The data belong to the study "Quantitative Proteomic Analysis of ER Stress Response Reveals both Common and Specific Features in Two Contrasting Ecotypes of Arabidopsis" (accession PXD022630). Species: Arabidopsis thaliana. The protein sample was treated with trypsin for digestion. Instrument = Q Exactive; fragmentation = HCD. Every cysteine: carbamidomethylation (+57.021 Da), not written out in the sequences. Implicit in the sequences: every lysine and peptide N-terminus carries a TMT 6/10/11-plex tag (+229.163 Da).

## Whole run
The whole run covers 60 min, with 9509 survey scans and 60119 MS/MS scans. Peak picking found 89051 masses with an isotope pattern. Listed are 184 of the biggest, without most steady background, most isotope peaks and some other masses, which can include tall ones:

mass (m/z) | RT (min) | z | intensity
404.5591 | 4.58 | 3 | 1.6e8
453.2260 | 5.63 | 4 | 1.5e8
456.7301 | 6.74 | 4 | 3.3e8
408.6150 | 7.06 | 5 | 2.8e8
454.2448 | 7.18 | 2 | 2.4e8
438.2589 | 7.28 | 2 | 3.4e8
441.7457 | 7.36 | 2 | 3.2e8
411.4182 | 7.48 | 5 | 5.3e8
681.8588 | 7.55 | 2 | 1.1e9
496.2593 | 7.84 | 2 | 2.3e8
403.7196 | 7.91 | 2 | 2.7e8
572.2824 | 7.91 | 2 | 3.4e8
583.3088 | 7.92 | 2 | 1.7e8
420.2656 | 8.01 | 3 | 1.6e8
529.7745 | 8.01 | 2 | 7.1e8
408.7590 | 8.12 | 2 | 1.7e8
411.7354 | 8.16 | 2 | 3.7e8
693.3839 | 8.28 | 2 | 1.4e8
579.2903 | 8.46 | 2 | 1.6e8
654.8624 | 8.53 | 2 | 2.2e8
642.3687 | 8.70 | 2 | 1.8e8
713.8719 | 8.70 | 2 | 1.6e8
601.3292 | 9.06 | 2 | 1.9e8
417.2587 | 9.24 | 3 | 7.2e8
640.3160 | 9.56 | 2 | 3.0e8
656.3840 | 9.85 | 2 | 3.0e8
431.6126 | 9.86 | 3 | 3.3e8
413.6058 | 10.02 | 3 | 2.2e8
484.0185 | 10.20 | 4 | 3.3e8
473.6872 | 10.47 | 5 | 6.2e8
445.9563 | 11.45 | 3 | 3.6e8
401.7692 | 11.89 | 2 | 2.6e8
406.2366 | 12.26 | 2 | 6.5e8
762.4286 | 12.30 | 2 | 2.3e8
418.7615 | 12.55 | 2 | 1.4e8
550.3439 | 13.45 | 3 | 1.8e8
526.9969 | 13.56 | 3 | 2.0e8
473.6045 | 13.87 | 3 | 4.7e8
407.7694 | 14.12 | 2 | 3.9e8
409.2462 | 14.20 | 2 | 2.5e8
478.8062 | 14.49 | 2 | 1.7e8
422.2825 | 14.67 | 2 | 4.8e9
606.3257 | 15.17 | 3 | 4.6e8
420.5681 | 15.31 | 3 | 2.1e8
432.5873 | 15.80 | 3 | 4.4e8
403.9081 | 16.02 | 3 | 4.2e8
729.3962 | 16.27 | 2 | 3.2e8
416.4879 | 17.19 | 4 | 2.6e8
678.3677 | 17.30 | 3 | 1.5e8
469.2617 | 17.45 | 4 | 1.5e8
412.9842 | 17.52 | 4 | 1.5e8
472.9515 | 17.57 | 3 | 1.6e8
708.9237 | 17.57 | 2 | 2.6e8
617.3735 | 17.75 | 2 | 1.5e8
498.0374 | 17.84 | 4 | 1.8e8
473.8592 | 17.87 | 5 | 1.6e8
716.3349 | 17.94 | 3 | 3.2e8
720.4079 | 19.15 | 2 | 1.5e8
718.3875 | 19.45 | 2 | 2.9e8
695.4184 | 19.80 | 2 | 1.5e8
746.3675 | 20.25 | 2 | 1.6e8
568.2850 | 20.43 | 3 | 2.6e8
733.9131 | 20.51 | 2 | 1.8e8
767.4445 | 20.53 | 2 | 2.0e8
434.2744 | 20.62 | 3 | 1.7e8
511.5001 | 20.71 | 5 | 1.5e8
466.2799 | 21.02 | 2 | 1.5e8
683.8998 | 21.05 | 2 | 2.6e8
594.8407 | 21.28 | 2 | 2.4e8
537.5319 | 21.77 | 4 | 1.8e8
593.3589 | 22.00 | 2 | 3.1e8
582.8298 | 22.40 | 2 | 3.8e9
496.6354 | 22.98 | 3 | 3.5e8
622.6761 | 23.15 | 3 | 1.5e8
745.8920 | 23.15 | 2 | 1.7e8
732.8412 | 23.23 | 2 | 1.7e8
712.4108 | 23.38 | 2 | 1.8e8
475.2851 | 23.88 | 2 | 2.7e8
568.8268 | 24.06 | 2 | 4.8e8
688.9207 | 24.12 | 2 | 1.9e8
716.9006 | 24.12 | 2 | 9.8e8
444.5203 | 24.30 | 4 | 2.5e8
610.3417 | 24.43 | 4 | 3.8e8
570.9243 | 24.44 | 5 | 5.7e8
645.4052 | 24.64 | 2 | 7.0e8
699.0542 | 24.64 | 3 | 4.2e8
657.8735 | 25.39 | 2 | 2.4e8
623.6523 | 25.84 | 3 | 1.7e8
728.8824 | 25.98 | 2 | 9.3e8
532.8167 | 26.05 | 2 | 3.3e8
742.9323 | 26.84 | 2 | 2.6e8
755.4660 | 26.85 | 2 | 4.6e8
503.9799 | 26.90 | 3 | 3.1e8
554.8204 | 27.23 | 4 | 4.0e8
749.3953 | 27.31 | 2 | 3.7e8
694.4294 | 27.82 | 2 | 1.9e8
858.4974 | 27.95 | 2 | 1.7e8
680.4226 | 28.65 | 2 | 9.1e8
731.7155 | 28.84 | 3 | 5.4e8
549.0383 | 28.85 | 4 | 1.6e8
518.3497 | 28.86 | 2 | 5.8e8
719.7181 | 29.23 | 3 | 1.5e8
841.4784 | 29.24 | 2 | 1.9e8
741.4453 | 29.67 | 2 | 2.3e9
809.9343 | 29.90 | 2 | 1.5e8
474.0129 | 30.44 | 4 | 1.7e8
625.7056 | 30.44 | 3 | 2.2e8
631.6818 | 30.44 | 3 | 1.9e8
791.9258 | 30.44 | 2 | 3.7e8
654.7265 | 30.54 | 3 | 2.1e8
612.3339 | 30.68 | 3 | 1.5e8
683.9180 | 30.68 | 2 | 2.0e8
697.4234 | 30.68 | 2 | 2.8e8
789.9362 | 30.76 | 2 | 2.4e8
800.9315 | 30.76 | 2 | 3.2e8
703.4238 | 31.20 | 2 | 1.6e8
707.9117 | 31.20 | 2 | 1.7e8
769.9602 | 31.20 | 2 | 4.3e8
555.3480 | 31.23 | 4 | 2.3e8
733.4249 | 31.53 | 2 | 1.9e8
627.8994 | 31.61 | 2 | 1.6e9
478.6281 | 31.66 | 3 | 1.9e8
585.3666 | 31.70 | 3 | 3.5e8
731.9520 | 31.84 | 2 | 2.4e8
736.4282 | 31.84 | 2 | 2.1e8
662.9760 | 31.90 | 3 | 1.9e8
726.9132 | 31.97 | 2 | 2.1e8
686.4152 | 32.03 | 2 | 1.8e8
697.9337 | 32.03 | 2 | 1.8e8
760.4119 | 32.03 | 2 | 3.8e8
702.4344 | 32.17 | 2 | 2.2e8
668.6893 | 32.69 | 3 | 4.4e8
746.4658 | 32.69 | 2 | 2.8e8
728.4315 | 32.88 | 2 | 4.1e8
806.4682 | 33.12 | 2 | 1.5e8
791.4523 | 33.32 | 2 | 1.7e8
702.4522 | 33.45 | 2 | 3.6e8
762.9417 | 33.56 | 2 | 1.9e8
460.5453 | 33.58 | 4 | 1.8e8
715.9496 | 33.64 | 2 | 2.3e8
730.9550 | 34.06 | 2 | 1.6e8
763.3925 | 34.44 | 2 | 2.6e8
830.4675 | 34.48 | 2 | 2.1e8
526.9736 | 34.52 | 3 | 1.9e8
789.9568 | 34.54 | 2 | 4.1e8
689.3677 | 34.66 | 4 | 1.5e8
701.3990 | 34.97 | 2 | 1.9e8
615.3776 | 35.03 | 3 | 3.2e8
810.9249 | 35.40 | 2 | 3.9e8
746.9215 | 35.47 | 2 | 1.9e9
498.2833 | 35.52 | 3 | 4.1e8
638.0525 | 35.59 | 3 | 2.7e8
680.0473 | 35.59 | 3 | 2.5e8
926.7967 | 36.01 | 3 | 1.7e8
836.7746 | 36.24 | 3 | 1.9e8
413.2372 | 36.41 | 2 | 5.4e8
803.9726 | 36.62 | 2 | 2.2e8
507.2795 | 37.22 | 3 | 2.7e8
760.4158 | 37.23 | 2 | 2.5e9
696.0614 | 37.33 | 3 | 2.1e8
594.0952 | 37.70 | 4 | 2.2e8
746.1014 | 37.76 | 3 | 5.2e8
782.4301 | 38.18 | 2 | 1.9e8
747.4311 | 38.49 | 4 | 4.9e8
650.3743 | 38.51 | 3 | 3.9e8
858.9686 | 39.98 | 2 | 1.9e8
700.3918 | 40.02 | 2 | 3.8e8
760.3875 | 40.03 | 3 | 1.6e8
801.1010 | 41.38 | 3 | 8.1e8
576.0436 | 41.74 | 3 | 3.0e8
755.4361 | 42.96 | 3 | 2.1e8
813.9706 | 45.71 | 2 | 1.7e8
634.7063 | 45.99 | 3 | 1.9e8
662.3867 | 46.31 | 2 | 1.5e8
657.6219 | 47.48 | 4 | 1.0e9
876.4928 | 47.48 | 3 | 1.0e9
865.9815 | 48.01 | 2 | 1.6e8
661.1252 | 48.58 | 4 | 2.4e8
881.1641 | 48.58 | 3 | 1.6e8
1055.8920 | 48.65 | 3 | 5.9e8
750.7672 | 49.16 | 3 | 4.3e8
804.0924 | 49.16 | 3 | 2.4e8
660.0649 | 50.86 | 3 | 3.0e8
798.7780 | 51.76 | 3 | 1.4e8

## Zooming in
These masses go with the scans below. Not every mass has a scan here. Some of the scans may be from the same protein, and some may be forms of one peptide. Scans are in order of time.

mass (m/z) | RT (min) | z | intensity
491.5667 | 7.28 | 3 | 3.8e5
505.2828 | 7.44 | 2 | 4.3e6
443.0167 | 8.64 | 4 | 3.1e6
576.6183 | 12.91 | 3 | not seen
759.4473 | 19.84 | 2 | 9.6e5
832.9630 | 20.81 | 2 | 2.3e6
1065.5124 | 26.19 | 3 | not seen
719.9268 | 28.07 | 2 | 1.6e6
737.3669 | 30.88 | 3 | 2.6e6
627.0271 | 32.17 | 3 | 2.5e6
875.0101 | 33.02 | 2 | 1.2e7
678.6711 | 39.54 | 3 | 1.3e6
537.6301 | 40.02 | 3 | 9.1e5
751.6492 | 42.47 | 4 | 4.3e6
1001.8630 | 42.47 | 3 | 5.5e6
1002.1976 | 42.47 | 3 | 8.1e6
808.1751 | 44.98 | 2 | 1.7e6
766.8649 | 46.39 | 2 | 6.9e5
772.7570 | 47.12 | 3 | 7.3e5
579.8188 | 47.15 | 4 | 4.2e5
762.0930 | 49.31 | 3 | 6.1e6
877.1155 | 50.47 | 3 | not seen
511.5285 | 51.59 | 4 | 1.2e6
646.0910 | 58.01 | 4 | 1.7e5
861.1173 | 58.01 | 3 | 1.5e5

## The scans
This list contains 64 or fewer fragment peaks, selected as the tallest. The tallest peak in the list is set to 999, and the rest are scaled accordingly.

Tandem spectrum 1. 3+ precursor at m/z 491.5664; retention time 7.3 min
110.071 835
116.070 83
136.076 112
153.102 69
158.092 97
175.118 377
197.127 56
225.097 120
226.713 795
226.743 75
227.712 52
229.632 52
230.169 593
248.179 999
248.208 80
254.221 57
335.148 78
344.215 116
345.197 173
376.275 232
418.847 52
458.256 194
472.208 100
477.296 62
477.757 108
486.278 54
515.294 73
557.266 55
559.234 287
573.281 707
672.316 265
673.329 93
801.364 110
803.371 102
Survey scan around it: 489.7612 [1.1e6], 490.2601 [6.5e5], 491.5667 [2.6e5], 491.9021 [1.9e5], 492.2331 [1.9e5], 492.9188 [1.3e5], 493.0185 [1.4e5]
Assignment: NNDPMLSHCR
Confidence: near certain, 99%
Lower-ranked matches: none close
Peak identities:
110.071 835 immonium H
116.070 83 none
136.076 112 none
153.102 69 none
158.092 97 y1-NH3
175.118 377 y1
197.127 56 none
225.097 120 internal SH
226.713 795 none
226.743 75 none
227.712 52 none
229.632 52 none
230.169 593 tag ion
248.179 999 none
248.208 80 none
254.221 57 none
335.148 78 y2
344.215 116 b1
345.197 173 none
376.275 232 none
418.847 52 none
458.256 194 b2
472.208 100 y3
477.296 62 none
477.757 108 none
486.278 54 none
515.294 73 none
557.266 55 none
559.234 287 y4
573.281 707 b3
672.316 265 y5
673.329 93 y5 M+1
801.364 110 b5
803.371 102 y6

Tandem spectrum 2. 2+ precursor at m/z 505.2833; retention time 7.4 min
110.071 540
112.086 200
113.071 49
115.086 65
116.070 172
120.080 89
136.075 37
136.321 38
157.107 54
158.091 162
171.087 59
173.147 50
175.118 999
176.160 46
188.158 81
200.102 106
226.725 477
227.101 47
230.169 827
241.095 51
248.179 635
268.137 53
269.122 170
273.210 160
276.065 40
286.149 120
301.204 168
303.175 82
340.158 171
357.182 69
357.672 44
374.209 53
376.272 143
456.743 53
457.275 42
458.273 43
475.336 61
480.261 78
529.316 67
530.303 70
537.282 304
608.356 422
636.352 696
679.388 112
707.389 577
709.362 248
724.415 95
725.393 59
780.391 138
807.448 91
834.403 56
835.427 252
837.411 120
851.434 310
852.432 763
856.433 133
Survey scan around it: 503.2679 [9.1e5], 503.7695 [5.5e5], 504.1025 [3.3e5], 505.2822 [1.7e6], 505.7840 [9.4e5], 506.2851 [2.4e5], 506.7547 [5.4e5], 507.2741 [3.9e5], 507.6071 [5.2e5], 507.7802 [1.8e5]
Assignment: SYGVAQR
Confidence: near certain, 98%
Lower-ranked matches: none close
Peak identities:
110.071 540 none
112.086 200 immonium R-NH3
113.071 49 none
115.086 65 none
116.070 172 none
120.080 89 none
136.075 37 immonium Y
136.321 38 none
157.107 54 y1-H2O
158.091 162 y1-NH3
171.087 59 none
173.147 50 none
175.118 999 y1
176.160 46 none
188.158 81 none
200.102 106 none
226.725 477 none
227.101 47 none
230.169 827 tag ion
241.095 51 none
248.179 635 none
268.137 53 none
269.122 170 none
273.210 160 none
276.065 40 none
286.149 120 y2-NH3
301.204 168 none
303.175 82 y2
340.158 171 none
357.182 69 y3-NH3
357.672 44 none
374.209 53 y3
376.272 143 none
456.743 53 none
457.275 42 none
458.273 43 none
475.336 61 none
480.261 78 b2
529.316 67 none
530.303 70 y5
537.282 304 b3
608.356 422 a4
636.352 696 b4
679.388 112 a5
707.389 577 b5
709.362 248 none
724.415 95 none
725.393 59 none
780.391 138 none
807.448 91 a6
834.403 56 none
835.427 252 b6
837.411 120 none
851.434 310 none
852.432 763 none
856.433 133 none

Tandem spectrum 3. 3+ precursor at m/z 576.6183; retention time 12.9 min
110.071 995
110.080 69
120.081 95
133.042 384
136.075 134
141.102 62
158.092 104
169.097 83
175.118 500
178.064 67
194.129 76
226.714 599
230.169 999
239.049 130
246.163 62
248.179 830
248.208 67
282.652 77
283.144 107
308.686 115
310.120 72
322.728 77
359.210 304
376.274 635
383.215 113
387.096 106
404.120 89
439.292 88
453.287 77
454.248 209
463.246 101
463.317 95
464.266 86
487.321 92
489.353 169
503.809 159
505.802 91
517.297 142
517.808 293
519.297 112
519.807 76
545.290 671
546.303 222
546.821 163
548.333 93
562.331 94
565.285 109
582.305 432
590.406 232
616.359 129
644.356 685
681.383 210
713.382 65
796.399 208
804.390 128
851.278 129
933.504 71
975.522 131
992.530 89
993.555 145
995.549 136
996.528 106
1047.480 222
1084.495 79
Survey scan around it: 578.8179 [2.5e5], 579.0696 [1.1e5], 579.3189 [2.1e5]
Assignment: EWVCQDVQAAHR
Confidence: near certain, 99%
Lower-ranked matches: none close
Peak identities:
110.071 995 immonium H
110.080 69 none
120.081 95 none
133.042 384 immonium C(cam)
136.075 134 none
141.102 62 none
158.092 104 y1-NH3
169.097 83 none
175.118 500 y1
178.064 67 none
194.129 76 none
226.714 599 none
230.169 999 tag ion
239.049 130 none
246.163 62 none
248.179 830 none
248.208 67 none
282.652 77 none
283.144 107 y5-NH3 2+
308.686 115 none
310.120 72 none
322.728 77 none
359.210 304 b1
376.274 635 none
383.215 113 y3
387.096 106 none
404.120 89 internal CQD
439.292 88 none
453.287 77 none
454.248 209 y4
463.246 101 none
463.317 95 none
464.266 86 none
487.321 92 none
489.353 169 none
503.809 159 none
505.802 91 none
517.297 142 a2
517.808 293 none
519.297 112 none
519.807 76 none
545.290 671 b2
546.303 222 b2 M+1
546.821 163 none
548.333 93 none
562.331 94 none
565.285 109 y5-NH3
582.305 432 y5
590.406 232 none
616.359 129 a3
644.356 685 b3
681.383 210 y6
713.382 65 none
796.399 208 y7
804.390 128 b4
851.278 129 none
933.504 71 none
975.522 131 none
992.530 89 none
993.555 145 none
995.549 136 none
996.528 106 none
1047.480 222 b6
1084.495 79 y9

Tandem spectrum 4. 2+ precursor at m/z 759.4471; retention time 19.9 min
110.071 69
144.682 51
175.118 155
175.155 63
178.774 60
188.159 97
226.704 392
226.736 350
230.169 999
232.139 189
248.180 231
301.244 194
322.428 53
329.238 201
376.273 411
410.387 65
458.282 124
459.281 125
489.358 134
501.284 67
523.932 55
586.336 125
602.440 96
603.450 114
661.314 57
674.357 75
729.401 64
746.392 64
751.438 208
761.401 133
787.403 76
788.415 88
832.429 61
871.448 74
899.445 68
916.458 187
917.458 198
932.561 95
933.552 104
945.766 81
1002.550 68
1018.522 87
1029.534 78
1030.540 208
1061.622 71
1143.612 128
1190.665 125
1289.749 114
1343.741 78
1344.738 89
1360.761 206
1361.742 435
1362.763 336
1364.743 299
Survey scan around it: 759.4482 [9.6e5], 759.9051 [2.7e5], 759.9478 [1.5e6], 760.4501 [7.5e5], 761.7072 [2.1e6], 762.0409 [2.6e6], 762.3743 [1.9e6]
Assignment: VEQSNELLK
Confidence: near certain, 99%
Lower-ranked matches: none close
Peak identities:
110.071 69 none
144.682 51 none
175.118 155 none
175.155 63 none
178.774 60 none
188.159 97 none
226.704 392 none
226.736 350 none
230.169 999 tag ion
232.139 189 none
248.180 231 none
301.244 194 a1
322.428 53 none
329.238 201 b1
376.273 411 y1
410.387 65 none
458.282 124 b2
459.281 125 none
489.358 134 y2
501.284 67 none
523.932 55 none
586.336 125 b3
602.440 96 y3
603.450 114 none
661.314 57 none
674.357 75 none
729.401 64 none
746.392 64 none
751.438 208 none
761.401 133 none
787.403 76 b5
788.415 88 none
832.429 61 none
871.448 74 none
899.445 68 none
916.458 187 b6
917.458 198 b6 M+1
932.561 95 y6
933.552 104 y6 M+1
945.766 81 none
1002.550 68 none
1018.522 87 none
1029.534 78 b7
1030.540 208 none
1061.622 71 none
1143.612 128 none
1190.665 125 none
1289.749 114 none
1343.741 78 none
1344.738 89 none
1360.761 206 none
1361.742 435 none
1362.763 336 none
1364.743 299 none

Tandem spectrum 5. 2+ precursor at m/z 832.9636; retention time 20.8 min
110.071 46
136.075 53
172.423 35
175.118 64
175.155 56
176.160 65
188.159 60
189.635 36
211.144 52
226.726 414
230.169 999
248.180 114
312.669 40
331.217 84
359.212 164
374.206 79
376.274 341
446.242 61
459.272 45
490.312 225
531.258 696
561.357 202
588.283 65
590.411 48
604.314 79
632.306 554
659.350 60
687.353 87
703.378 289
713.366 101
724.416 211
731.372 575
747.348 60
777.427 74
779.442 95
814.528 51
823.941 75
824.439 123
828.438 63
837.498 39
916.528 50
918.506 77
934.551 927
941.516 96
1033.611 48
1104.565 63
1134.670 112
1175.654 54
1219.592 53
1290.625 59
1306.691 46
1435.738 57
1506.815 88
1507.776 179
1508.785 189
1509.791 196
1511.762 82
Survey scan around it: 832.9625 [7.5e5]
Assignment: EGDTVPLYANK
Confidence: near certain, 99%
Lower-ranked matches: none close
Peak identities:
110.071 46 none
136.075 53 immonium Y
172.423 35 none
175.118 64 none
175.155 56 none
176.160 65 none
188.159 60 none
189.635 36 none
211.144 52 internal PL
226.726 414 none
230.169 999 tag ion
248.180 114 none
312.669 40 none
331.217 84 a1
359.212 164 b1
374.206 79 internal PLY
376.274 341 y1
446.242 61 none
459.272 45 y6-NH3 2+
490.312 225 y2
531.258 696 b3
561.357 202 y3
588.283 65 none
590.411 48 none
604.314 79 a4
632.306 554 b4
659.350 60 none
687.353 87 none
703.378 289 a5
713.366 101 b5-H2O
724.416 211 y4
731.372 575 b5
747.348 60 none
777.427 74 none
779.442 95 none
814.528 51 none
823.941 75 parent-H2O 2+
824.439 123 parent-NH3 2+
828.438 63 b6
837.498 39 y5
916.528 50 none
918.506 77 none
934.551 927 y6
941.516 96 b7
1033.611 48 y7
1104.565 63 b8
1134.670 112 y8
1175.654 54 none
1219.592 53 none
1290.625 59 none
1306.691 46 y10
1435.738 57 none
1506.815 88 none
1507.776 179 none
1508.785 189 none
1509.791 196 none
1511.762 82 none

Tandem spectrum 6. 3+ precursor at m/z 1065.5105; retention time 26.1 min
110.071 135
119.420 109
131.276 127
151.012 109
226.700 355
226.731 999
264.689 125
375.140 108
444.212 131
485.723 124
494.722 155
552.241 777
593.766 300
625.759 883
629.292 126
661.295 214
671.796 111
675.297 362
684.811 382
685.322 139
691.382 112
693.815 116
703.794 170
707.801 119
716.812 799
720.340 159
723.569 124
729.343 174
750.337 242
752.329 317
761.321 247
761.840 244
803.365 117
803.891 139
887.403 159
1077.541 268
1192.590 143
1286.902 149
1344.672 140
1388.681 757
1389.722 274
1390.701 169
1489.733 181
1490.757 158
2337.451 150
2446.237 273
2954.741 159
Assignment: GTMCAHTDM[Oxidation]VTAIATPVDNSDVIVTSSR
Confidence: very likely, 90%
Lower-ranked matches: none close
Peak identities:
110.071 135 immonium H
119.420 109 none
131.276 127 none
151.012 109 none
226.700 355 none
226.731 999 none
264.689 125 none
375.140 108 none
444.212 131 b6 2+
485.723 124 b7-H2O 2+
494.722 155 b7 2+
552.241 777 b8 2+
593.766 300 none
625.759 883 b9 2+
629.292 126 none
661.295 214 b4-H2O
671.796 111 none
675.297 362 b10 2+
684.811 382 none
685.322 139 none
691.382 112 none
693.815 116 none
703.794 170 none
707.801 119 none
716.812 799 b11-H2O 2+
720.340 159 none
723.569 124 none
729.343 174 none
750.337 242 b5
752.329 317 b12-H2O 2+
761.321 247 b12 2+
761.840 244 none
803.365 117 none
803.891 139 none
887.403 159 b6
1077.541 268 y10
1192.590 143 y11
1286.902 149 none
1344.672 140 none
1388.681 757 y13
1389.722 274 none
1390.701 169 none
1489.733 181 y14
1490.757 158 y14 M+1
2337.451 150 none
2446.237 273 none
2954.741 159 none

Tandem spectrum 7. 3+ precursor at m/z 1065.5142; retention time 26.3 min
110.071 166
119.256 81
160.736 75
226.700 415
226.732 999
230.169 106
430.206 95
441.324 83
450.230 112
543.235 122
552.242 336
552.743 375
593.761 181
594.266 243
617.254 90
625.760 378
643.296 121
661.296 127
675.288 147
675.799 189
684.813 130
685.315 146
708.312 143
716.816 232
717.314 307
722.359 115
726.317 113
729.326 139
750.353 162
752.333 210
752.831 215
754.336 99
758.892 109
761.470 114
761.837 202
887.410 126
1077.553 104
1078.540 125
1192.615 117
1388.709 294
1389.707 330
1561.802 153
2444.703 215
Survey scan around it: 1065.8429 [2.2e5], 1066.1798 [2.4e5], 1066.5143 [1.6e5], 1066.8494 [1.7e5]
The same precursor as scan 6 and at about the same time. The peaks in common include that scan's b5, b6, b8 2+, b9 2+, b10 2+, y10, y11 and y13.
Assignment: GTMCAHTDM[Oxidation]VTAIATPVDNSDVIVTSSR
Confidence: very likely, 90%
Lower-ranked matches: none close
Peak identities:
110.071 166 immonium H
119.256 81 none
160.736 75 none
226.700 415 none
226.732 999 none
230.169 106 tag ion
430.206 95 none
441.324 83 none
450.230 112 y4
543.235 122 b8-H2O 2+
552.242 336 b8 2+
552.743 375 b8 2+ M+1
593.761 181 none
594.266 243 none
617.254 90 none
625.760 378 b9 2+
643.296 121 none
661.296 127 b4-H2O
675.288 147 b10 2+
675.799 189 b10 2+ M+1
684.813 130 none
685.315 146 none
708.312 143 none
716.816 232 b11-H2O 2+
717.314 307 b11-H2O 2+ M+1
722.359 115 a5
726.317 113 none
729.326 139 none
750.353 162 b5
752.333 210 b12-H2O 2+
752.831 215 b12-H2O 2+ M+1
754.336 99 none
758.892 109 none
761.470 114 y7
761.837 202 none
887.410 126 b6
1077.553 104 y10
1078.540 125 y10 M+1
1192.615 117 y11
1388.709 294 y13
1389.707 330 y13 M+1
1561.802 153 none
2444.703 215 none

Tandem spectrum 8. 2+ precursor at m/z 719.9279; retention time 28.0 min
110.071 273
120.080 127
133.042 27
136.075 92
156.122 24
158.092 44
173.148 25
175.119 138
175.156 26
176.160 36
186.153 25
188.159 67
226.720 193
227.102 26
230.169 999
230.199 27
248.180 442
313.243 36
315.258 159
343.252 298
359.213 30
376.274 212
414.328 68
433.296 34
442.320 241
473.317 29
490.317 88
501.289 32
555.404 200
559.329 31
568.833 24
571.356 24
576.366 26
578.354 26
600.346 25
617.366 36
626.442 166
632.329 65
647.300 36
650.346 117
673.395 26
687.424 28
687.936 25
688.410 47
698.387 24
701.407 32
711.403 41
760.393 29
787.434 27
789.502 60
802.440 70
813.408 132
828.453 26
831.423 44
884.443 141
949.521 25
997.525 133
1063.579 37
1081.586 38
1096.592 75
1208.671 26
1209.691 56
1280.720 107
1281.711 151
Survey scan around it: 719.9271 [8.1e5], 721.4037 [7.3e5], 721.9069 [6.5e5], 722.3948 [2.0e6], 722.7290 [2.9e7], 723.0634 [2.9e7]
Assignment: LVLAYCNK
Confidence: near certain, 99%
Lower-ranked matches: none close
Peak identities:
110.071 273 none
120.080 127 none
133.042 27 immonium C(cam)
136.075 92 immonium Y
156.122 24 none
158.092 44 none
173.148 25 none
175.119 138 none
175.156 26 none
176.160 36 none
186.153 25 none
188.159 67 none
226.720 193 none
227.102 26 none
230.169 999 tag ion
230.199 27 none
248.180 442 none
313.243 36 none
315.258 159 a1
343.252 298 b1
359.213 30 none
376.274 212 y1
414.328 68 a2
433.296 34 none
442.320 241 b2
473.317 29 none
490.317 88 y2
501.289 32 none
555.404 200 b3
559.329 31 none
568.833 24 none
571.356 24 none
576.366 26 none
578.354 26 none
600.346 25 none
617.366 36 none
626.442 166 b4
632.329 65 y3-H2O
647.300 36 none
650.346 117 y3
673.395 26 none
687.424 28 none
687.936 25 none
688.410 47 none
698.387 24 none
701.407 32 none
711.403 41 parent-NH3 2+
760.393 29 none
787.434 27 none
789.502 60 b5
802.440 70 none
813.408 132 y4
828.453 26 none
831.423 44 none
884.443 141 y5
949.521 25 b6
997.525 133 y6
1063.579 37 b7
1081.586 38 none
1096.592 75 y7
1208.671 26 none
1209.691 56 none
1280.720 107 none
1281.711 151 none

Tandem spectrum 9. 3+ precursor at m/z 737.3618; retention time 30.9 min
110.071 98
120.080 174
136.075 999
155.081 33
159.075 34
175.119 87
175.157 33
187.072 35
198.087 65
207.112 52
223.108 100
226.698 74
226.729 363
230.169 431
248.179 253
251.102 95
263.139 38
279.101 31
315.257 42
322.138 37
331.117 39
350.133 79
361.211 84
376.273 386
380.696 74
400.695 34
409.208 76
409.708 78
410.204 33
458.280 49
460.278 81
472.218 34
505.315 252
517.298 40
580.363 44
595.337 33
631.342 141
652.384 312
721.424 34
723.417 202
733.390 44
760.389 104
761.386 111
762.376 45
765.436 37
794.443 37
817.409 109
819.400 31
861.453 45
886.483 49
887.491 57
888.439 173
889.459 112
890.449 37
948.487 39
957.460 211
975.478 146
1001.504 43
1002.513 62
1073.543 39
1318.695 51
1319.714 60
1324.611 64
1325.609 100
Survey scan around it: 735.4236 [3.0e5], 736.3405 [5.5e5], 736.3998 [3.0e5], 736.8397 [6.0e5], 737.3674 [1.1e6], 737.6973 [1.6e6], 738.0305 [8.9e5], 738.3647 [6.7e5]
Assignment: MVGNEGASYADYAFEK
Confidence: near certain, 99%
Lower-ranked matches: none close
Peak identities:
110.071 98 none
120.080 174 immonium F
136.075 999 immonium Y
155.081 33 none
159.075 34 internal AS
175.119 87 none
175.157 33 none
187.072 35 internal EG
198.087 65 none
207.112 52 none
223.108 100 internal SY-CO
226.698 74 none
226.729 363 none
230.169 431 tag ion
248.179 253 none
251.102 95 internal SY
263.139 38 none
279.101 31 internal DY
315.257 42 none
322.138 37 internal ASY
331.117 39 none
350.133 79 internal YAD
361.211 84 b1
376.273 386 y1
380.696 74 none
400.695 34 none
409.208 76 none
409.708 78 none
410.204 33 none
458.280 49 none
460.278 81 b2
472.218 34 none
505.315 252 y2
517.298 40 b3
580.363 44 none
595.337 33 none
631.342 141 b4
652.384 312 y3
721.424 34 none
723.417 202 y4
733.390 44 none
760.389 104 b5
761.386 111 none
762.376 45 none
765.436 37 none
794.443 37 none
817.409 109 b6
819.400 31 none
861.453 45 none
886.483 49 y5
887.491 57 none
888.439 173 b7
889.459 112 none
890.449 37 none
948.487 39 none
957.460 211 b8-H2O
975.478 146 b8
1001.504 43 y6
1002.513 62 none
1073.543 39 none
1318.695 51 none
1319.714 60 none
1324.611 64 b11
1325.609 100 b11 M+1

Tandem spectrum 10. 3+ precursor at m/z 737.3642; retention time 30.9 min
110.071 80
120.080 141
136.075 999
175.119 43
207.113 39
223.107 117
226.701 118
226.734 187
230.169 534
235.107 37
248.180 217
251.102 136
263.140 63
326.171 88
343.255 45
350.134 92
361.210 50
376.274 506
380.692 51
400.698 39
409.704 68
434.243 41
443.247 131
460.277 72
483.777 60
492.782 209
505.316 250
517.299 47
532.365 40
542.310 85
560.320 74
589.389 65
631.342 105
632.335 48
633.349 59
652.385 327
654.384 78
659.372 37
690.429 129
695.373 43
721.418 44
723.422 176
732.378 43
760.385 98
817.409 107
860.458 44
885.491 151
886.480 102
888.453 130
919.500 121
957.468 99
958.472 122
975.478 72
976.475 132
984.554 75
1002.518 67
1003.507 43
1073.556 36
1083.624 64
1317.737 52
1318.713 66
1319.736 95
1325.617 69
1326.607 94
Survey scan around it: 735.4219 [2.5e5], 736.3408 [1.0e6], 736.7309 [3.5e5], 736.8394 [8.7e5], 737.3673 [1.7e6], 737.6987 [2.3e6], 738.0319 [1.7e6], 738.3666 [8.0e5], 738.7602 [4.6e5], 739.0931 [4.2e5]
Same precursor as scan 9 and at about the same time. Recurring here: that scan's b5, b6, b8, y1, y2, y3, y4 and y5.
Assignment: MVGNEGASYADYAFEK
Confidence: near certain, 99%
Lower-ranked matches: none close
Peak identities:
110.071 80 none
120.080 141 immonium F
136.075 999 immonium Y
175.119 43 none
207.113 39 internal YA-CO
223.107 117 internal SY-CO
226.701 118 none
226.734 187 none
230.169 534 tag ion
235.107 37 internal YA
248.180 217 none
251.102 136 internal SY
263.140 63 none
326.171 88 none
343.255 45 none
350.134 92 internal YAD
361.210 50 b1
376.274 506 y1
380.692 51 none
400.698 39 none
409.704 68 none
434.243 41 none
443.247 131 none
460.277 72 b2
483.777 60 none
492.782 209 none
505.316 250 y2
517.299 47 b3
532.365 40 none
542.310 85 none
560.320 74 none
589.389 65 none
631.342 105 b4
632.335 48 b4 M+1
633.349 59 none
652.385 327 y3
654.384 78 none
659.372 37 none
690.429 129 none
695.373 43 none
721.418 44 none
723.422 176 y4
732.378 43 none
760.385 98 b5
817.409 107 b6
860.458 44 none
885.491 151 none
886.480 102 y5
888.453 130 none
919.500 121 none
957.468 99 b8-H2O
958.472 122 none
975.478 72 b8
976.475 132 none
984.554 75 none
1002.518 67 none
1003.507 43 none
1073.556 36 none
1083.624 64 none
1317.737 52 none
1318.713 66 none
1319.736 95 none
1325.617 69 none
1326.607 94 none

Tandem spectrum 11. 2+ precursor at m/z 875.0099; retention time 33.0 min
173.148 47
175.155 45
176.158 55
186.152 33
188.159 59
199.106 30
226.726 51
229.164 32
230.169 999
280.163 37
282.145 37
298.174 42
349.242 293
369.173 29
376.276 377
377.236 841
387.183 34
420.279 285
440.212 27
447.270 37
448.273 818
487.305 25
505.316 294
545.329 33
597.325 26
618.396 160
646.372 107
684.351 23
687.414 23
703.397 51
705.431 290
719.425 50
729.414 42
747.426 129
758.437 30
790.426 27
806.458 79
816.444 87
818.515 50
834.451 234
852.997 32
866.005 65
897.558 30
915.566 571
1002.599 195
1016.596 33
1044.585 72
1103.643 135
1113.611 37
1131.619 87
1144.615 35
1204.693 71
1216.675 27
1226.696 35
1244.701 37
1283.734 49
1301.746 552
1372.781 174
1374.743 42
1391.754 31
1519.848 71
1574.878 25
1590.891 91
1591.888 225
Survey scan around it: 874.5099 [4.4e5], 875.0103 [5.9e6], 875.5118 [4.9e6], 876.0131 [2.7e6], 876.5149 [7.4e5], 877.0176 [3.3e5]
Assignment: FAPTTSPLSIEK
Confidence: near certain, 99%
Lower-ranked matches: none close
Peak identities:
173.148 47 none
175.155 45 none
176.158 55 none
186.152 33 none
188.159 59 none
199.106 30 internal PT
226.726 51 none
229.164 32 none
230.169 999 tag ion
280.163 37 internal SPL-H2O
282.145 37 none
298.174 42 internal SPL
349.242 293 a1
369.173 29 none
376.276 377 y1
377.236 841 b1
387.183 34 internal PTTS
420.279 285 a2
440.212 27 none
447.270 37 none
448.273 818 b2
487.305 25 y2-H2O
505.316 294 y2
545.329 33 b3
597.325 26 internal PTTSPL
618.396 160 y3
646.372 107 b4
684.351 23 none
687.414 23 y4-H2O
703.397 51 none
705.431 290 y4
719.425 50 a5
729.414 42 b5-H2O
747.426 129 b5
758.437 30 none
790.426 27 none
806.458 79 a6
816.444 87 b6-H2O
818.515 50 y5
834.451 234 b6
852.997 32 none
866.005 65 parent-H2O 2+
897.558 30 y6-H2O
915.566 571 y6
1002.599 195 y7
1016.596 33 a8
1044.585 72 b8
1103.643 135 y8
1113.611 37 b9-H2O
1131.619 87 b9
1144.615 35 none
1204.693 71 y9
1216.675 27 none
1226.696 35 b10-H2O
1244.701 37 b10
1283.734 49 y10-H2O
1301.746 552 y10
1372.781 174 y11
1374.743 42 none
1391.754 31 none
1519.848 71 none
1574.878 25 none
1590.891 91 none
1591.888 225 none

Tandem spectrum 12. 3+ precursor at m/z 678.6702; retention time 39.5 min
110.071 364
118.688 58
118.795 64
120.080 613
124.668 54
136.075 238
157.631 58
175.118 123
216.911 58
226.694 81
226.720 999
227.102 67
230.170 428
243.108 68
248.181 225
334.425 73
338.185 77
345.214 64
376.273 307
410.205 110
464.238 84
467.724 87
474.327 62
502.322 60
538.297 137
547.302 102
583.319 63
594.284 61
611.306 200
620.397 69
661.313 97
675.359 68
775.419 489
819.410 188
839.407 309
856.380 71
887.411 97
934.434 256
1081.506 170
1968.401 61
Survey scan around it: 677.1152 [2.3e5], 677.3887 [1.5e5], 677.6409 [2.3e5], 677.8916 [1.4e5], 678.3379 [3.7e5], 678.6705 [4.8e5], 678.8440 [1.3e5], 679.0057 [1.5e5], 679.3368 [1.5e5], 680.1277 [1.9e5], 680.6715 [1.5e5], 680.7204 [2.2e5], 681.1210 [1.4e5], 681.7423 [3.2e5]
Assignment: SM[Oxidation]FLDLFN[Deamidated]GSHSYLR with an M+1 precursor
Confidence: very likely, 90%
Lower-ranked matches: none close
Peak identities:
110.071 364 immonium H
118.688 58 none
118.795 64 none
120.080 613 immonium F
124.668 54 none
136.075 238 immonium Y
157.631 58 none
175.118 123 y1
216.911 58 none
226.694 81 none
226.720 999 none
227.102 67 none
230.170 428 tag ion
243.108 68 none
248.181 225 none
334.425 73 none
338.185 77 y5 2+
345.214 64 none
376.273 307 none
410.205 110 y7 2+
464.238 84 b2
467.724 87 y8 2+
474.327 62 none
502.322 60 none
538.297 137 y4
547.302 102 b3-CH4SO
583.319 63 a3
594.284 61 none
611.306 200 b3
620.397 69 none
661.313 97 none
675.359 68 y5
775.419 489 b5-CH4SO
819.410 188 y7
839.407 309 b5
856.380 71 none
887.411 97 none
934.434 256 y8
1081.506 170 y9
1968.401 61 none

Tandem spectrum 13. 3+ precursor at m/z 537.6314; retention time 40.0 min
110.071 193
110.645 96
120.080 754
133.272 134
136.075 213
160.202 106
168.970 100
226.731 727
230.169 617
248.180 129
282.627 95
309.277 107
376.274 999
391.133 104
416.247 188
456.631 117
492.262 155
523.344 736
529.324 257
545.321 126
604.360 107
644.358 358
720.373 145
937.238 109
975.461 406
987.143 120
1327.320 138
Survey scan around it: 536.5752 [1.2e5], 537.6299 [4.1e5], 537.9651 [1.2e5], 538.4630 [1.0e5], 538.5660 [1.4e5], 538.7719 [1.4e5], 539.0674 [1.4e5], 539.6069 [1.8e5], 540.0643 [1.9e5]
Assignment: WIDESDLFK
Confidence: very likely, 95%
Lower-ranked matches: none close
Peak identities:
110.071 193 none
110.645 96 none
120.080 754 immonium F
133.272 134 none
136.075 213 none
160.202 106 none
168.970 100 none
226.731 727 none
230.169 617 tag ion
248.180 129 none
282.627 95 none
309.277 107 none
376.274 999 y1
391.133 104 none
416.247 188 b1
456.631 117 none
492.262 155 none
523.344 736 y2
529.324 257 b2
545.321 126 none
604.360 107 none
644.358 358 b3
720.373 145 none
937.238 109 none
975.461 406 b6
987.143 120 none
1327.320 138 none

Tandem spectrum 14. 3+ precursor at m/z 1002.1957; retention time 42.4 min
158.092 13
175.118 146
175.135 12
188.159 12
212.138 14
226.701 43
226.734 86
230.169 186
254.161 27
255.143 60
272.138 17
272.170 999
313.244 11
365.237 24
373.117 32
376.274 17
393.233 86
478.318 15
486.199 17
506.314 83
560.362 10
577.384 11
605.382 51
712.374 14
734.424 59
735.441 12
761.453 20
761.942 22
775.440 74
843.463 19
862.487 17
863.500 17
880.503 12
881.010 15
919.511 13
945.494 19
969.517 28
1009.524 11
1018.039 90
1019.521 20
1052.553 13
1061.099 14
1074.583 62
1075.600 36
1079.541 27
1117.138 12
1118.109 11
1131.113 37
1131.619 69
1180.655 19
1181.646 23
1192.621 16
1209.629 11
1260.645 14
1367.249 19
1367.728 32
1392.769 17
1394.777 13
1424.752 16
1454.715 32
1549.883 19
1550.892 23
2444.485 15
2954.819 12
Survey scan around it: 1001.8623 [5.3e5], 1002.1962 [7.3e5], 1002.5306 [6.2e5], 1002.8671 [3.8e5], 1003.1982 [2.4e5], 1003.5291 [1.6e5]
Assignment: YLVEQGCIKPLCDLLVCPDPR with an M+1 precursor
Confidence: near certain, 99%
Lower-ranked matches: none close
Peak identities:
158.092 13 y1-NH3
175.118 146 y1
175.135 12 none
188.159 12 none
212.138 14 none
226.701 43 none
226.734 86 none
230.169 186 tag ion
254.161 27 y2-H2O
255.143 60 y2-NH3
272.138 17 none
272.170 999 y2
313.244 11 none
365.237 24 a1
373.117 32 internal CPD
376.274 17 none
393.233 86 b1
478.318 15 a2
486.199 17 internal PLCD
506.314 83 b2
560.362 10 none
577.384 11 a3
605.382 51 b3
712.374 14 internal PLCDLL
734.424 59 b4
735.441 12 none
761.453 20 none
761.942 22 none
775.440 74 b9 2+
843.463 19 none
862.487 17 b5
863.500 17 b5 M+1
880.503 12 b11 2+
881.010 15 b11 2+ M+1
919.511 13 b6
945.494 19 none
969.517 28 y8
1009.524 11 b13-NH3 2+
1018.039 90 b13 2+
1019.521 20 none
1052.553 13 none
1061.099 14 none
1074.583 62 b14 2+
1075.600 36 none
1079.541 27 b7
1117.138 12 none
1118.109 11 none
1131.113 37 b15 2+
1131.619 69 b15 2+ M+1
1180.655 19 b16 2+
1181.646 23 none
1192.621 16 b8
1209.629 11 none
1260.645 14 none
1367.249 19 none
1367.728 32 none
1392.769 17 none
1394.777 13 none
1424.752 16 none
1454.715 32 y12
1549.883 19 b9
1550.892 23 b9 M+1
2444.485 15 none
2954.819 12 none

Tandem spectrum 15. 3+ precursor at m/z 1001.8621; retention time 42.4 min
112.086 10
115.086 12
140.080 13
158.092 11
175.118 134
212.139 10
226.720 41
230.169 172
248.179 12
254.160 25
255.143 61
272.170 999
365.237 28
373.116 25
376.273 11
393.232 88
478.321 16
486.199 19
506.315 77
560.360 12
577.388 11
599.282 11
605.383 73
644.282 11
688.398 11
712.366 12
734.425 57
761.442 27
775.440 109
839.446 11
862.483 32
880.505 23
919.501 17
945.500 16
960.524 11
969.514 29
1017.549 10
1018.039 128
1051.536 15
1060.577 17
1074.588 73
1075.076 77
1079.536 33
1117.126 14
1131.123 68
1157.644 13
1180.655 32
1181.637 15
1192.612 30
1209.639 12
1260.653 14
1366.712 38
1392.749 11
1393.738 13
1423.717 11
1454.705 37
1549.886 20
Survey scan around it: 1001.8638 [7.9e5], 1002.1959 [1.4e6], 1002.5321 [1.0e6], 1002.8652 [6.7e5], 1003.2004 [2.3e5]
Assignment: YLVEQGCIKPLCDLLVCPDPR
Confidence: near certain, 99%
Lower-ranked matches: none close
Peak identities:
112.086 10 immonium R-NH3
115.086 12 none
140.080 13 none
158.092 11 y1-NH3
175.118 134 y1
212.139 10 none
226.720 41 none
230.169 172 tag ion
248.179 12 none
254.160 25 y2-H2O
255.143 61 y2-NH3
272.170 999 y2
365.237 28 a1
373.116 25 internal CPD
376.273 11 none
393.232 88 b1
478.321 16 a2
486.199 19 internal PLCD
506.315 77 b2
560.360 12 none
577.388 11 a3
599.282 11 internal PLCDL
605.383 73 b3
644.282 11 y5
688.398 11 internal GCIK
712.366 12 internal PLCDLL
734.425 57 b4
761.442 27 none
775.440 109 b9 2+
839.446 11 none
862.483 32 b5
880.505 23 b11 2+
919.501 17 b6
945.500 16 none
960.524 11 b12 2+
969.514 29 y8
1017.549 10 none
1018.039 128 b13 2+
1051.536 15 a7
1060.577 17 none
1074.588 73 b14 2+
1075.076 77 b14 2+ M+1
1079.536 33 b7
1117.126 14 none
1131.123 68 b15 2+
1157.644 13 none
1180.655 32 b16 2+
1181.637 15 none
1192.612 30 b8
1209.639 12 none
1260.653 14 none
1366.712 38 b19 2+
1392.749 11 none
1393.738 13 none
1423.717 11 none
1454.705 37 y12
1549.886 20 b9

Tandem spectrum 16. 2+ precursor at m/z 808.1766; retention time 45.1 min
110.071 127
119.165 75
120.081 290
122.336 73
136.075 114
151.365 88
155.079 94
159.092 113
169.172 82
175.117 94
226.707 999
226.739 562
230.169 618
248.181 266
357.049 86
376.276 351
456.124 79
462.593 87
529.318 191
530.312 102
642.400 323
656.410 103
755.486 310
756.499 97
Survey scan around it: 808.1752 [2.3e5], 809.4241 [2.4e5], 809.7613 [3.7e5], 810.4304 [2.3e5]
Assignment: unidentified

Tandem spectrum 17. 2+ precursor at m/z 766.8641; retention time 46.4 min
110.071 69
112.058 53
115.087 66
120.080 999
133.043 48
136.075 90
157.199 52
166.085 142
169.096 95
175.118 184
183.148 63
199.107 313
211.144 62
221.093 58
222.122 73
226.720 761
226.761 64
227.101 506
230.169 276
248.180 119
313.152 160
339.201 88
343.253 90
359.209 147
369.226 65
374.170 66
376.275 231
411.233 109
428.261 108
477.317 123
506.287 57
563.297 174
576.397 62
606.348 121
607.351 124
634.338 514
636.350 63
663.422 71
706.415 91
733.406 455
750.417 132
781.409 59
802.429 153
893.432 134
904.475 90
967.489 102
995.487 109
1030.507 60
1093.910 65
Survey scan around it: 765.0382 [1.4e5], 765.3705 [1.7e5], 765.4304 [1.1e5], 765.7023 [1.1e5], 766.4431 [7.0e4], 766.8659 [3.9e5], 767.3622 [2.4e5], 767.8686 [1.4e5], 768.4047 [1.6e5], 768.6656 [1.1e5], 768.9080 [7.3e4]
Assignment: EFGAVCTPEFF
Confidence: near certain, 99%
Lower-ranked matches: none close
Peak identities:
110.071 69 none
112.058 53 none
115.087 66 none
120.080 999 immonium F
133.043 48 immonium C(cam)
136.075 90 none
157.199 52 none
166.085 142 y1
169.096 95 none
175.118 184 none
183.148 63 none
199.107 313 none
211.144 62 none
221.093 58 none
222.122 73 none
226.720 761 none
226.761 64 none
227.101 506 none
230.169 276 tag ion
248.180 119 none
313.152 160 y2
339.201 88 none
343.253 90 none
359.209 147 b1
369.226 65 none
374.170 66 internal PEF
376.275 231 none
411.233 109 none
428.261 108 none
477.317 123 none
506.287 57 b2
563.297 174 b3
576.397 62 none
606.348 121 a4
607.351 124 none
634.338 514 b4
636.350 63 none
663.422 71 none
706.415 91 none
733.406 455 b5
750.417 132 none
781.409 59 none
802.429 153 none
893.432 134 b6
904.475 90 none
967.489 102 none
995.487 109 none
1030.507 60 none
1093.910 65 none

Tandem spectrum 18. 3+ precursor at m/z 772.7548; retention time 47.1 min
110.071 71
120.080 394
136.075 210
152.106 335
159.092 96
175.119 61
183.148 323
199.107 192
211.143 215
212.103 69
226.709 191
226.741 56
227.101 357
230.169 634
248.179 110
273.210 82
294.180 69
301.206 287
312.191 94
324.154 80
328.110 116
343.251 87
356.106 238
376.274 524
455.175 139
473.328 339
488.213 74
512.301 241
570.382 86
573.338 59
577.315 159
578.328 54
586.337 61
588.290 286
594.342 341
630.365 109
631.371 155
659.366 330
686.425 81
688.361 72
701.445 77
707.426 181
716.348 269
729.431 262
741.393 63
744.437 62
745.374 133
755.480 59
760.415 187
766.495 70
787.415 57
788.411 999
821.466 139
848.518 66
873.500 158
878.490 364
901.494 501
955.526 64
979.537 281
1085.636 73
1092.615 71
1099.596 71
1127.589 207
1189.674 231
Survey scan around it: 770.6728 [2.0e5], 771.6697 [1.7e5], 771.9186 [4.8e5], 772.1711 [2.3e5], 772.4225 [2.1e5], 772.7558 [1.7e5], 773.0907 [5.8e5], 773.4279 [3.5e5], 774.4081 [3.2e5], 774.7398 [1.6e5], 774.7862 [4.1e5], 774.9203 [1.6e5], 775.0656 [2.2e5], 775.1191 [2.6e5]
Assignment: APNFELPEPLTGNLW[Dioxidation]K
Confidence: very likely, 90%
Lower-ranked matches: none close
Peak identities:
110.071 71 none
120.080 394 immonium F
136.075 210 none
152.106 335 none
159.092 96 immonium W
175.119 61 none
183.148 323 internal LP-CO
199.107 192 internal PE-CO
211.143 215 internal LP
212.103 69 internal PN
226.709 191 none
226.741 56 none
227.101 357 internal PE
230.169 634 tag ion
248.179 110 none
273.210 82 a1
294.180 69 internal PLT-H2O
301.206 287 b1
312.191 94 internal PLT
324.154 80 internal PEP
328.110 116 none
343.251 87 none
356.106 238 none
376.274 524 y1
455.175 139 none
473.328 339 none
488.213 74 internal PNFE
512.301 241 b3
570.382 86 none
573.338 59 none
577.315 159 y2-NH3
578.328 54 y2-NH3 M+1
586.337 61 y8-H2O 2+
588.290 286 none
594.342 341 y2
630.365 109 none
631.371 155 a4
659.366 330 b4
686.425 81 none
688.361 72 none
701.445 77 none
707.426 181 y3
716.348 269 none
729.431 262 none
741.393 63 none
744.437 62 none
745.374 133 none
755.480 59 none
760.415 187 a5
766.495 70 none
787.415 57 none
788.411 999 b5
821.466 139 y4
848.518 66 none
873.500 158 a6
878.490 364 y5
901.494 501 b6
955.526 64 none
979.537 281 y6
1085.636 73 none
1092.615 71 y7
1099.596 71 a8
1127.589 207 b8
1189.674 231 y8

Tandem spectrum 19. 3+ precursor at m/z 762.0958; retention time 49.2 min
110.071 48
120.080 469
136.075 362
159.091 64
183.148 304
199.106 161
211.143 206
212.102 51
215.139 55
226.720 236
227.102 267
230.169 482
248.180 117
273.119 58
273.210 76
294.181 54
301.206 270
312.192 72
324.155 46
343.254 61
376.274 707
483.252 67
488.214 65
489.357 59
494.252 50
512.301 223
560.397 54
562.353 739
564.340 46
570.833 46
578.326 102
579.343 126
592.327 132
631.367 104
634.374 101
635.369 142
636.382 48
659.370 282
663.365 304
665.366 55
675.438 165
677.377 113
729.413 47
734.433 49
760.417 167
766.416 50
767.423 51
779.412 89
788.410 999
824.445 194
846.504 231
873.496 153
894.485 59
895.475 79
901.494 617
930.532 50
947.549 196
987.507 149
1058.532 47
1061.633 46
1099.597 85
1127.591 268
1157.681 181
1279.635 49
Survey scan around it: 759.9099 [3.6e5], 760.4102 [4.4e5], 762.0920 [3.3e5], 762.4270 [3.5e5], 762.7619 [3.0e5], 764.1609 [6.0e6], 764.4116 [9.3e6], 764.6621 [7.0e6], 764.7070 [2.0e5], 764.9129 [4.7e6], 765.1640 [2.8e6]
Relative to scan 18, this peptide measures about 31.98 Da lighter. Recurring here: scan 18's b1, b3, b4, b5, b6, b8 and y1. Shifted by that mass: that scan's y2 to 562.35, y3 to 675.44, y5 to 846.50, y6 to 947.55, y8 to 1157.68.
Assignment: APNFELPEPLTGNLWK
Confidence: near certain, 99%
Lower-ranked matches: none close
Peak identities:
110.071 48 none
120.080 469 immonium F
136.075 362 none
159.091 64 immonium W
183.148 304 internal LP-CO
199.106 161 internal PE-CO
211.143 206 internal LP
212.102 51 internal PN
215.139 55 internal LT
226.720 236 none
227.102 267 internal PE
230.169 482 tag ion
248.180 117 none
273.119 58 internal TGN
273.210 76 a1
294.181 54 internal PLT-H2O
301.206 270 b1
312.192 72 internal PLT
324.155 46 internal PEP
343.254 61 none
376.274 707 y1
483.252 67 internal PLTGN
488.214 65 internal PNFE
489.357 59 none
494.252 50 none
512.301 223 b3
560.397 54 none
562.353 739 y2
564.340 46 none
570.833 46 y8-NH3 2+
578.326 102 none
579.343 126 y8 2+
592.327 132 none
631.367 104 a4
634.374 101 none
635.369 142 none
636.382 48 none
659.370 282 b4
663.365 304 none
665.366 55 none
675.438 165 y3
677.377 113 none
729.413 47 none
734.433 49 none
760.417 167 a5
766.416 50 none
767.423 51 none
779.412 89 none
788.410 999 b5
824.445 194 none
846.504 231 y5
873.496 153 a6
894.485 59 none
895.475 79 none
901.494 617 b6
930.532 50 y6-NH3
947.549 196 y6
987.507 149 none
1058.532 47 none
1061.633 46 none
1099.597 85 a8
1127.591 268 b8
1157.681 181 y8
1279.635 49 none

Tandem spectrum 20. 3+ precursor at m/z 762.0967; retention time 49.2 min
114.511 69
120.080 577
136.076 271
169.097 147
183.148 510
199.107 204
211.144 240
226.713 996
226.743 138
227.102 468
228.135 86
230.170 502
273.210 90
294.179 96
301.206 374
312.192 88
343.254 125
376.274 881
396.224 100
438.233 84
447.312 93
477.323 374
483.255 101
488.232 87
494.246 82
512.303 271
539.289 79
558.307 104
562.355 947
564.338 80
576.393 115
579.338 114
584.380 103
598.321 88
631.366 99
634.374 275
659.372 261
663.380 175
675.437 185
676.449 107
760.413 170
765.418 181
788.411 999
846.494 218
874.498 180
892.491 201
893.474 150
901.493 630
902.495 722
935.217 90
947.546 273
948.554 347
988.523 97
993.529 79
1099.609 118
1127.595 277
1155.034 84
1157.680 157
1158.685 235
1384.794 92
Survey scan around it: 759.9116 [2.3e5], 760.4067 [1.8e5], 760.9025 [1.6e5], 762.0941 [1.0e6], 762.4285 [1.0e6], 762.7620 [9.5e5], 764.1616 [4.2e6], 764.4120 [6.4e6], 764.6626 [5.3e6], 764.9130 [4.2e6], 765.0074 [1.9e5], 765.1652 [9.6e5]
The same precursor as scan 19 and at about the same time. Recurring here: scan 19's b8, y1, y2, y3, y5, y6, y8 and y8 2+.
Assignment: APNFELPEPLTGNLWK
Confidence: near certain, 99%
Lower-ranked matches: none close
Peak identities:
114.511 69 none
120.080 577 immonium F
136.076 271 none
169.097 147 none
183.148 510 internal LP-CO
199.107 204 internal PE-CO
211.144 240 internal LP
226.713 996 none
226.743 138 none
227.102 468 internal PE
228.135 86 internal NL
230.170 502 tag ion
273.210 90 a1
294.179 96 internal PLT-H2O
301.206 374 b1
312.192 88 internal PLT
343.254 125 none
376.274 881 y1
396.224 100 none
438.233 84 none
447.312 93 none
477.323 374 none
483.255 101 internal PLTGN
488.232 87 none
494.246 82 none
512.303 271 b3
539.289 79 none
558.307 104 none
562.355 947 y2
564.338 80 none
576.393 115 none
579.338 114 y8 2+
584.380 103 none
598.321 88 none
631.366 99 a4
634.374 275 none
659.372 261 b4
663.380 175 none
675.437 185 y3
676.449 107 y3 M+1
760.413 170 a5
765.418 181 none
788.411 999 b5
846.494 218 y5
874.498 180 none
892.491 201 none
893.474 150 none
901.493 630 b6
902.495 722 b6 M+1
935.217 90 none
947.546 273 y6
948.554 347 none
988.523 97 none
993.529 79 none
1099.609 118 none
1127.595 277 b8
1155.034 84 none
1157.680 157 y8
1158.685 235 none
1384.794 92 none

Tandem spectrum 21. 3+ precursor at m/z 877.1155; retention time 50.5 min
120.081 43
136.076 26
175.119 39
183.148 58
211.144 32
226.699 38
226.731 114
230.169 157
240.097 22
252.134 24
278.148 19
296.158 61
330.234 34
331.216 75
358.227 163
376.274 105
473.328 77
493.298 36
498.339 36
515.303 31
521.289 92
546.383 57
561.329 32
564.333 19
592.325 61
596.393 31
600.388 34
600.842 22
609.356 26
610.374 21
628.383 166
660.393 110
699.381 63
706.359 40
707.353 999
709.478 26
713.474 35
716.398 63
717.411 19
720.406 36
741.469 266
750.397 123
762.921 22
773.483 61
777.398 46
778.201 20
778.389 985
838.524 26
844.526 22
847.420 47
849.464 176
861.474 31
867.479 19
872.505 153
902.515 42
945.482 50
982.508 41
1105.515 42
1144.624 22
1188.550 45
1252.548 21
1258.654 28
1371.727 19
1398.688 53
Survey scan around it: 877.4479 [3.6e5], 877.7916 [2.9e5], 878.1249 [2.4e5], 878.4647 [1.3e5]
Assignment: TPSLLMPPTPIM[Oxidation]CGGDW[Dioxidation]PLLR
Confidence: very likely, 90%
Lower-ranked matches: none close
Peak identities:
120.081 43 none
136.076 26 none
175.119 39 y1
183.148 58 none
211.144 32 none
226.699 38 none
226.731 114 none
230.169 157 tag ion
240.097 22 none
252.134 24 none
278.148 19 none
296.158 61 none
330.234 34 none
331.216 75 b1
358.227 163 none
376.274 105 none
473.328 77 none
493.298 36 none
498.339 36 y4
515.303 31 b3
521.289 92 none
546.383 57 none
561.329 32 none
564.333 19 none
592.325 61 none
596.393 31 none
600.388 34 a4
600.842 22 none
609.356 26 none
610.374 21 b4-H2O
628.383 166 b4
660.393 110 none
699.381 63 y5-NH3
706.359 40 none
707.353 999 none
709.478 26 none
713.474 35 a5
716.398 63 y5
717.411 19 y5 M+1
720.406 36 none
741.469 266 b5
750.397 123 none
762.921 22 none
773.483 61 none
777.398 46 none
778.201 20 none
778.389 985 none
838.524 26 none
844.526 22 a6
847.420 47 none
849.464 176 none
861.474 31 none
867.479 19 none
872.505 153 b6
902.515 42 none
945.482 50 y8
982.508 41 none
1105.515 42 y9
1144.624 22 none
1188.550 45 y10-CH4SO
1252.548 21 y10
1258.654 28 none
1371.727 19 none
1398.688 53 y12-CH4SO

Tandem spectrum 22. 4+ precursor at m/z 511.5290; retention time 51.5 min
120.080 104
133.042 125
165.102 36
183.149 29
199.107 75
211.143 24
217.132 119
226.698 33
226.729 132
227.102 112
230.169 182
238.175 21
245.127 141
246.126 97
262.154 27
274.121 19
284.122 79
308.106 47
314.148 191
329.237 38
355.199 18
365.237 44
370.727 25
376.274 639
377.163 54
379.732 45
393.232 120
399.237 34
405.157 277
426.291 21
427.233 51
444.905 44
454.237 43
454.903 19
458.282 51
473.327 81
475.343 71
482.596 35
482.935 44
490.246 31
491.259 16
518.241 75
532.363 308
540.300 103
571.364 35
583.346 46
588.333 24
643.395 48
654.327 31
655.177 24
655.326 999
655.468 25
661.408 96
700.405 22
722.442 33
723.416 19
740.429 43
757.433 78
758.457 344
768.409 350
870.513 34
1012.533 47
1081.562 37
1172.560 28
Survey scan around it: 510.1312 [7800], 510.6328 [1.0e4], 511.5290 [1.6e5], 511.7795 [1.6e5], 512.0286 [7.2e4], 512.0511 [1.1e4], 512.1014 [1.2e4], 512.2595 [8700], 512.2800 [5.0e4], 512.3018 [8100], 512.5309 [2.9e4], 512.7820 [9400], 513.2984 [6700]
Assignment: YFDLPFCIPEGVK
Confidence: near certain, 99%
Lower-ranked matches: none close
Peak identities:
120.080 104 immonium F
133.042 125 immonium C(cam)
165.102 36 none
183.149 29 internal LP-CO
199.107 75 internal PE-CO
211.143 24 internal LP
217.132 119 internal PF-CO
226.698 33 none
226.729 132 none
227.102 112 internal PE
230.169 182 tag ion
238.175 21 y2 2+
245.127 141 internal PF
246.126 97 internal CI-CO
262.154 27 none
274.121 19 internal CI
284.122 79 internal PEG
308.106 47 internal FC
314.148 191 none
329.237 38 none
355.199 18 none
365.237 44 a1
370.727 25 y5-H2O 2+
376.274 639 y1
377.163 54 none
379.732 45 y5 2+
393.232 120 b1
399.237 34 none
405.157 277 internal PFC
426.291 21 none
427.233 51 none
444.905 44 none
454.237 43 none
454.903 19 none
458.282 51 none
473.327 81 none
475.343 71 y2
482.596 35 none
482.935 44 none
490.246 31 none
491.259 16 none
518.241 75 internal LPFC
532.363 308 y3
540.300 103 b2
571.364 35 none
583.346 46 none
588.333 24 none
643.395 48 y4-H2O
654.327 31 none
655.177 24 none
655.326 999 b3
655.468 25 none
661.408 96 y4
700.405 22 none
722.442 33 none
723.416 19 none
740.429 43 none
757.433 78 none
758.457 344 y5
768.409 350 b4
870.513 34 none
1012.533 47 b6
1081.562 37 none
1172.560 28 b7

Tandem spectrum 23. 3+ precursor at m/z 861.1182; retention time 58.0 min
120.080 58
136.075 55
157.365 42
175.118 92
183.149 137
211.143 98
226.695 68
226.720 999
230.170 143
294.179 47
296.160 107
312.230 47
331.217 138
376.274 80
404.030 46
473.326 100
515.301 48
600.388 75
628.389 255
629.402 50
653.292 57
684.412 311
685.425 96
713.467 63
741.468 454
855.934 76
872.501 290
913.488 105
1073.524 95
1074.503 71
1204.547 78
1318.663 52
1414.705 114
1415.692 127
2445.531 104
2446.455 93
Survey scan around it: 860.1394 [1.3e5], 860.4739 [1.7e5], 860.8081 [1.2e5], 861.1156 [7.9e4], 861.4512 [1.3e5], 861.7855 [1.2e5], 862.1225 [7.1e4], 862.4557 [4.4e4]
Against scan 21, this peptide measures about 47.99 Da lighter. Recurring here: scan 21's b1, b3, b4, b5, b6 and y1. Shifted by that mass: scan 21's y10 to 1204.55.
Assignment: TPSLLMPPTPIMCGGDWPLLR
Confidence: near certain, 99%
Lower-ranked matches: none close
Peak identities:
120.080 58 none
136.075 55 none
157.365 42 none
175.118 92 y1
183.149 137 internal PI-CO
211.143 98 internal PI
226.695 68 none
226.720 999 none
230.170 143 tag ion
294.179 47 none
296.160 107 internal PPT
312.230 47 none
331.217 138 b1
376.274 80 none
404.030 46 none
473.326 100 none
515.301 48 b3
600.388 75 a4
628.389 255 b4
629.402 50 b4 M+1
653.292 57 none
684.412 311 y5
685.425 96 y5 M+1
713.467 63 a5
741.468 454 b5
855.934 76 none
872.501 290 b6
913.488 105 y8
1073.524 95 y9
1074.503 71 none
1204.547 78 y10
1318.663 52 none
1414.705 114 y12
1415.692 127 y12 M+1
2445.531 104 none
2446.455 93 none

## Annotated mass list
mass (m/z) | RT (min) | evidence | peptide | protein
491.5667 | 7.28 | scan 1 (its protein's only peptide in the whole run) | NNDPMLSHCR | PAT19 (rests on one peptide)
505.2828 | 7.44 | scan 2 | SYGVAQR | RACK1B (or a close relative)
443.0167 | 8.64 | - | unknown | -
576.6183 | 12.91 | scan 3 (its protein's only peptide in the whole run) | EWVCQDVQAAHR | NFXL2 (rests on one peptide)
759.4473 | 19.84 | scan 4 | VEQSNELLK | Pentatricopeptide repeat-containing protein At3g02490, mitochondrial (A0A178UN18)
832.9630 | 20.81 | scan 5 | EGDTVPLYANK | TMN2
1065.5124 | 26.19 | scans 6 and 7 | GTMCAHTDM[Oxidation]VTAIATPVDNSDVIVTSSR | RACK1B
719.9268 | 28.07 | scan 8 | LVLAYCNK | Pentatricopeptide repeat-containing protein At3g02490, mitochondrial (A0A178UN18)
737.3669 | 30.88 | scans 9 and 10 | MVGNEGASYADYAFEK | Pentatricopeptide repeat-containing protein At3g02490, mitochondrial (A0A178UN18)
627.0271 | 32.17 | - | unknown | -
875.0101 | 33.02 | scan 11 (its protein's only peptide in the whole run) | FAPTTSPLSIEK | GPX6 (rests on one peptide)
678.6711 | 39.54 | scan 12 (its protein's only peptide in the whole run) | SM[Oxidation]FLDLFN[Deamidated]GSHSYLR with an M+1 precursor | At1g62020 (rests on one peptide)
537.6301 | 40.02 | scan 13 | WIDESDLFK | Pentatricopeptide repeat-containing protein At3g02490, mitochondrial (A0A178UN18)
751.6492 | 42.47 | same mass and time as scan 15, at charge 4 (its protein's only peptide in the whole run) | YLVEQGCIKPLCDLLVCPDPR | IMPA1 (rests on one peptide)
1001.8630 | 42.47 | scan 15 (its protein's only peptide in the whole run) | YLVEQGCIKPLCDLLVCPDPR | IMPA1 (rests on one peptide)
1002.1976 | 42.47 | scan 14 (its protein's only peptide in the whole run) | YLVEQGCIKPLCDLLVCPDPR with an M+1 precursor | IMPA1 (rests on one peptide)
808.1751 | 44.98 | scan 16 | unknown | -
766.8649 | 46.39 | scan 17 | EFGAVCTPEFF | Thioredoxin domain-containing protein (A0A178WFY6)
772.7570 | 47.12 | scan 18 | APNFELPEPLTGNLW[Dioxidation]K | Thioredoxin domain-containing protein (A0A178WFY6)
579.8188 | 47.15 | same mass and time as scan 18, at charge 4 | APNFELPEPLTGNLW[Dioxidation]K | Thioredoxin domain-containing protein (A0A178WFY6)
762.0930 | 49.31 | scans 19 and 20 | APNFELPEPLTGNLWK | Thioredoxin domain-containing protein (A0A178WFY6)
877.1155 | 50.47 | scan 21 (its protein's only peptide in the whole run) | TPSLLMPPTPIM[Oxidation]CGGDW[Dioxidation]PLLR | At1g62020 (rests on one peptide)
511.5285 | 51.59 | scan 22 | YFDLPFCIPEGVK | TMN2 (or a close relative)
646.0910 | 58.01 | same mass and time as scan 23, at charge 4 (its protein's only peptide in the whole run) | TPSLLMPPTPIMCGGDWPLLR | At1g62020 (rests on one peptide)
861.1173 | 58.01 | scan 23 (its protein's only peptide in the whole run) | TPSLLMPPTPIMCGGDWPLLR | At1g62020 (rests on one peptide)

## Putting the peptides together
- Scans 2, 6 and 7: 2 peptides of Small ribosomal subunit protein RACK1y (RACK1B, Q9C4Z6). These scans cover residues 9-36 and 51-57 of its 326 residues. 1 of the peptides could also come from a close relative.
- Scans 4, 8, 9, 10 and 13: 4 peptides of Pentatricopeptide repeat-containing protein At3g02490, mitochondrial (AXX17_At5g15550, A0A178UN18). These scans cover residues 276-284, 412-420 and 492-515 of its 667 residues.
- Scans 5 and 22: 2 peptides of Transmembrane 9 superfamily member 2 (TMN2, Q940S0). These scans cover residues 33-43 and 56-68 of its 592 residues. 1 of the peptides could also come from a close relative.
- Scans 12, 21 and 23: 2 peptides of Coatomer subunit alpha-1 (At1g62020, Q94A40). These scans cover residues 792-812 and 951-965 of its 1216 residues.
- Scans 17, 18, 19 and 20: 2 peptides of Thioredoxin domain-containing protein (AXX17_At1g22400, A0A178WFY6). These scans cover residues 74-89 and 175-185 of its 271 residues.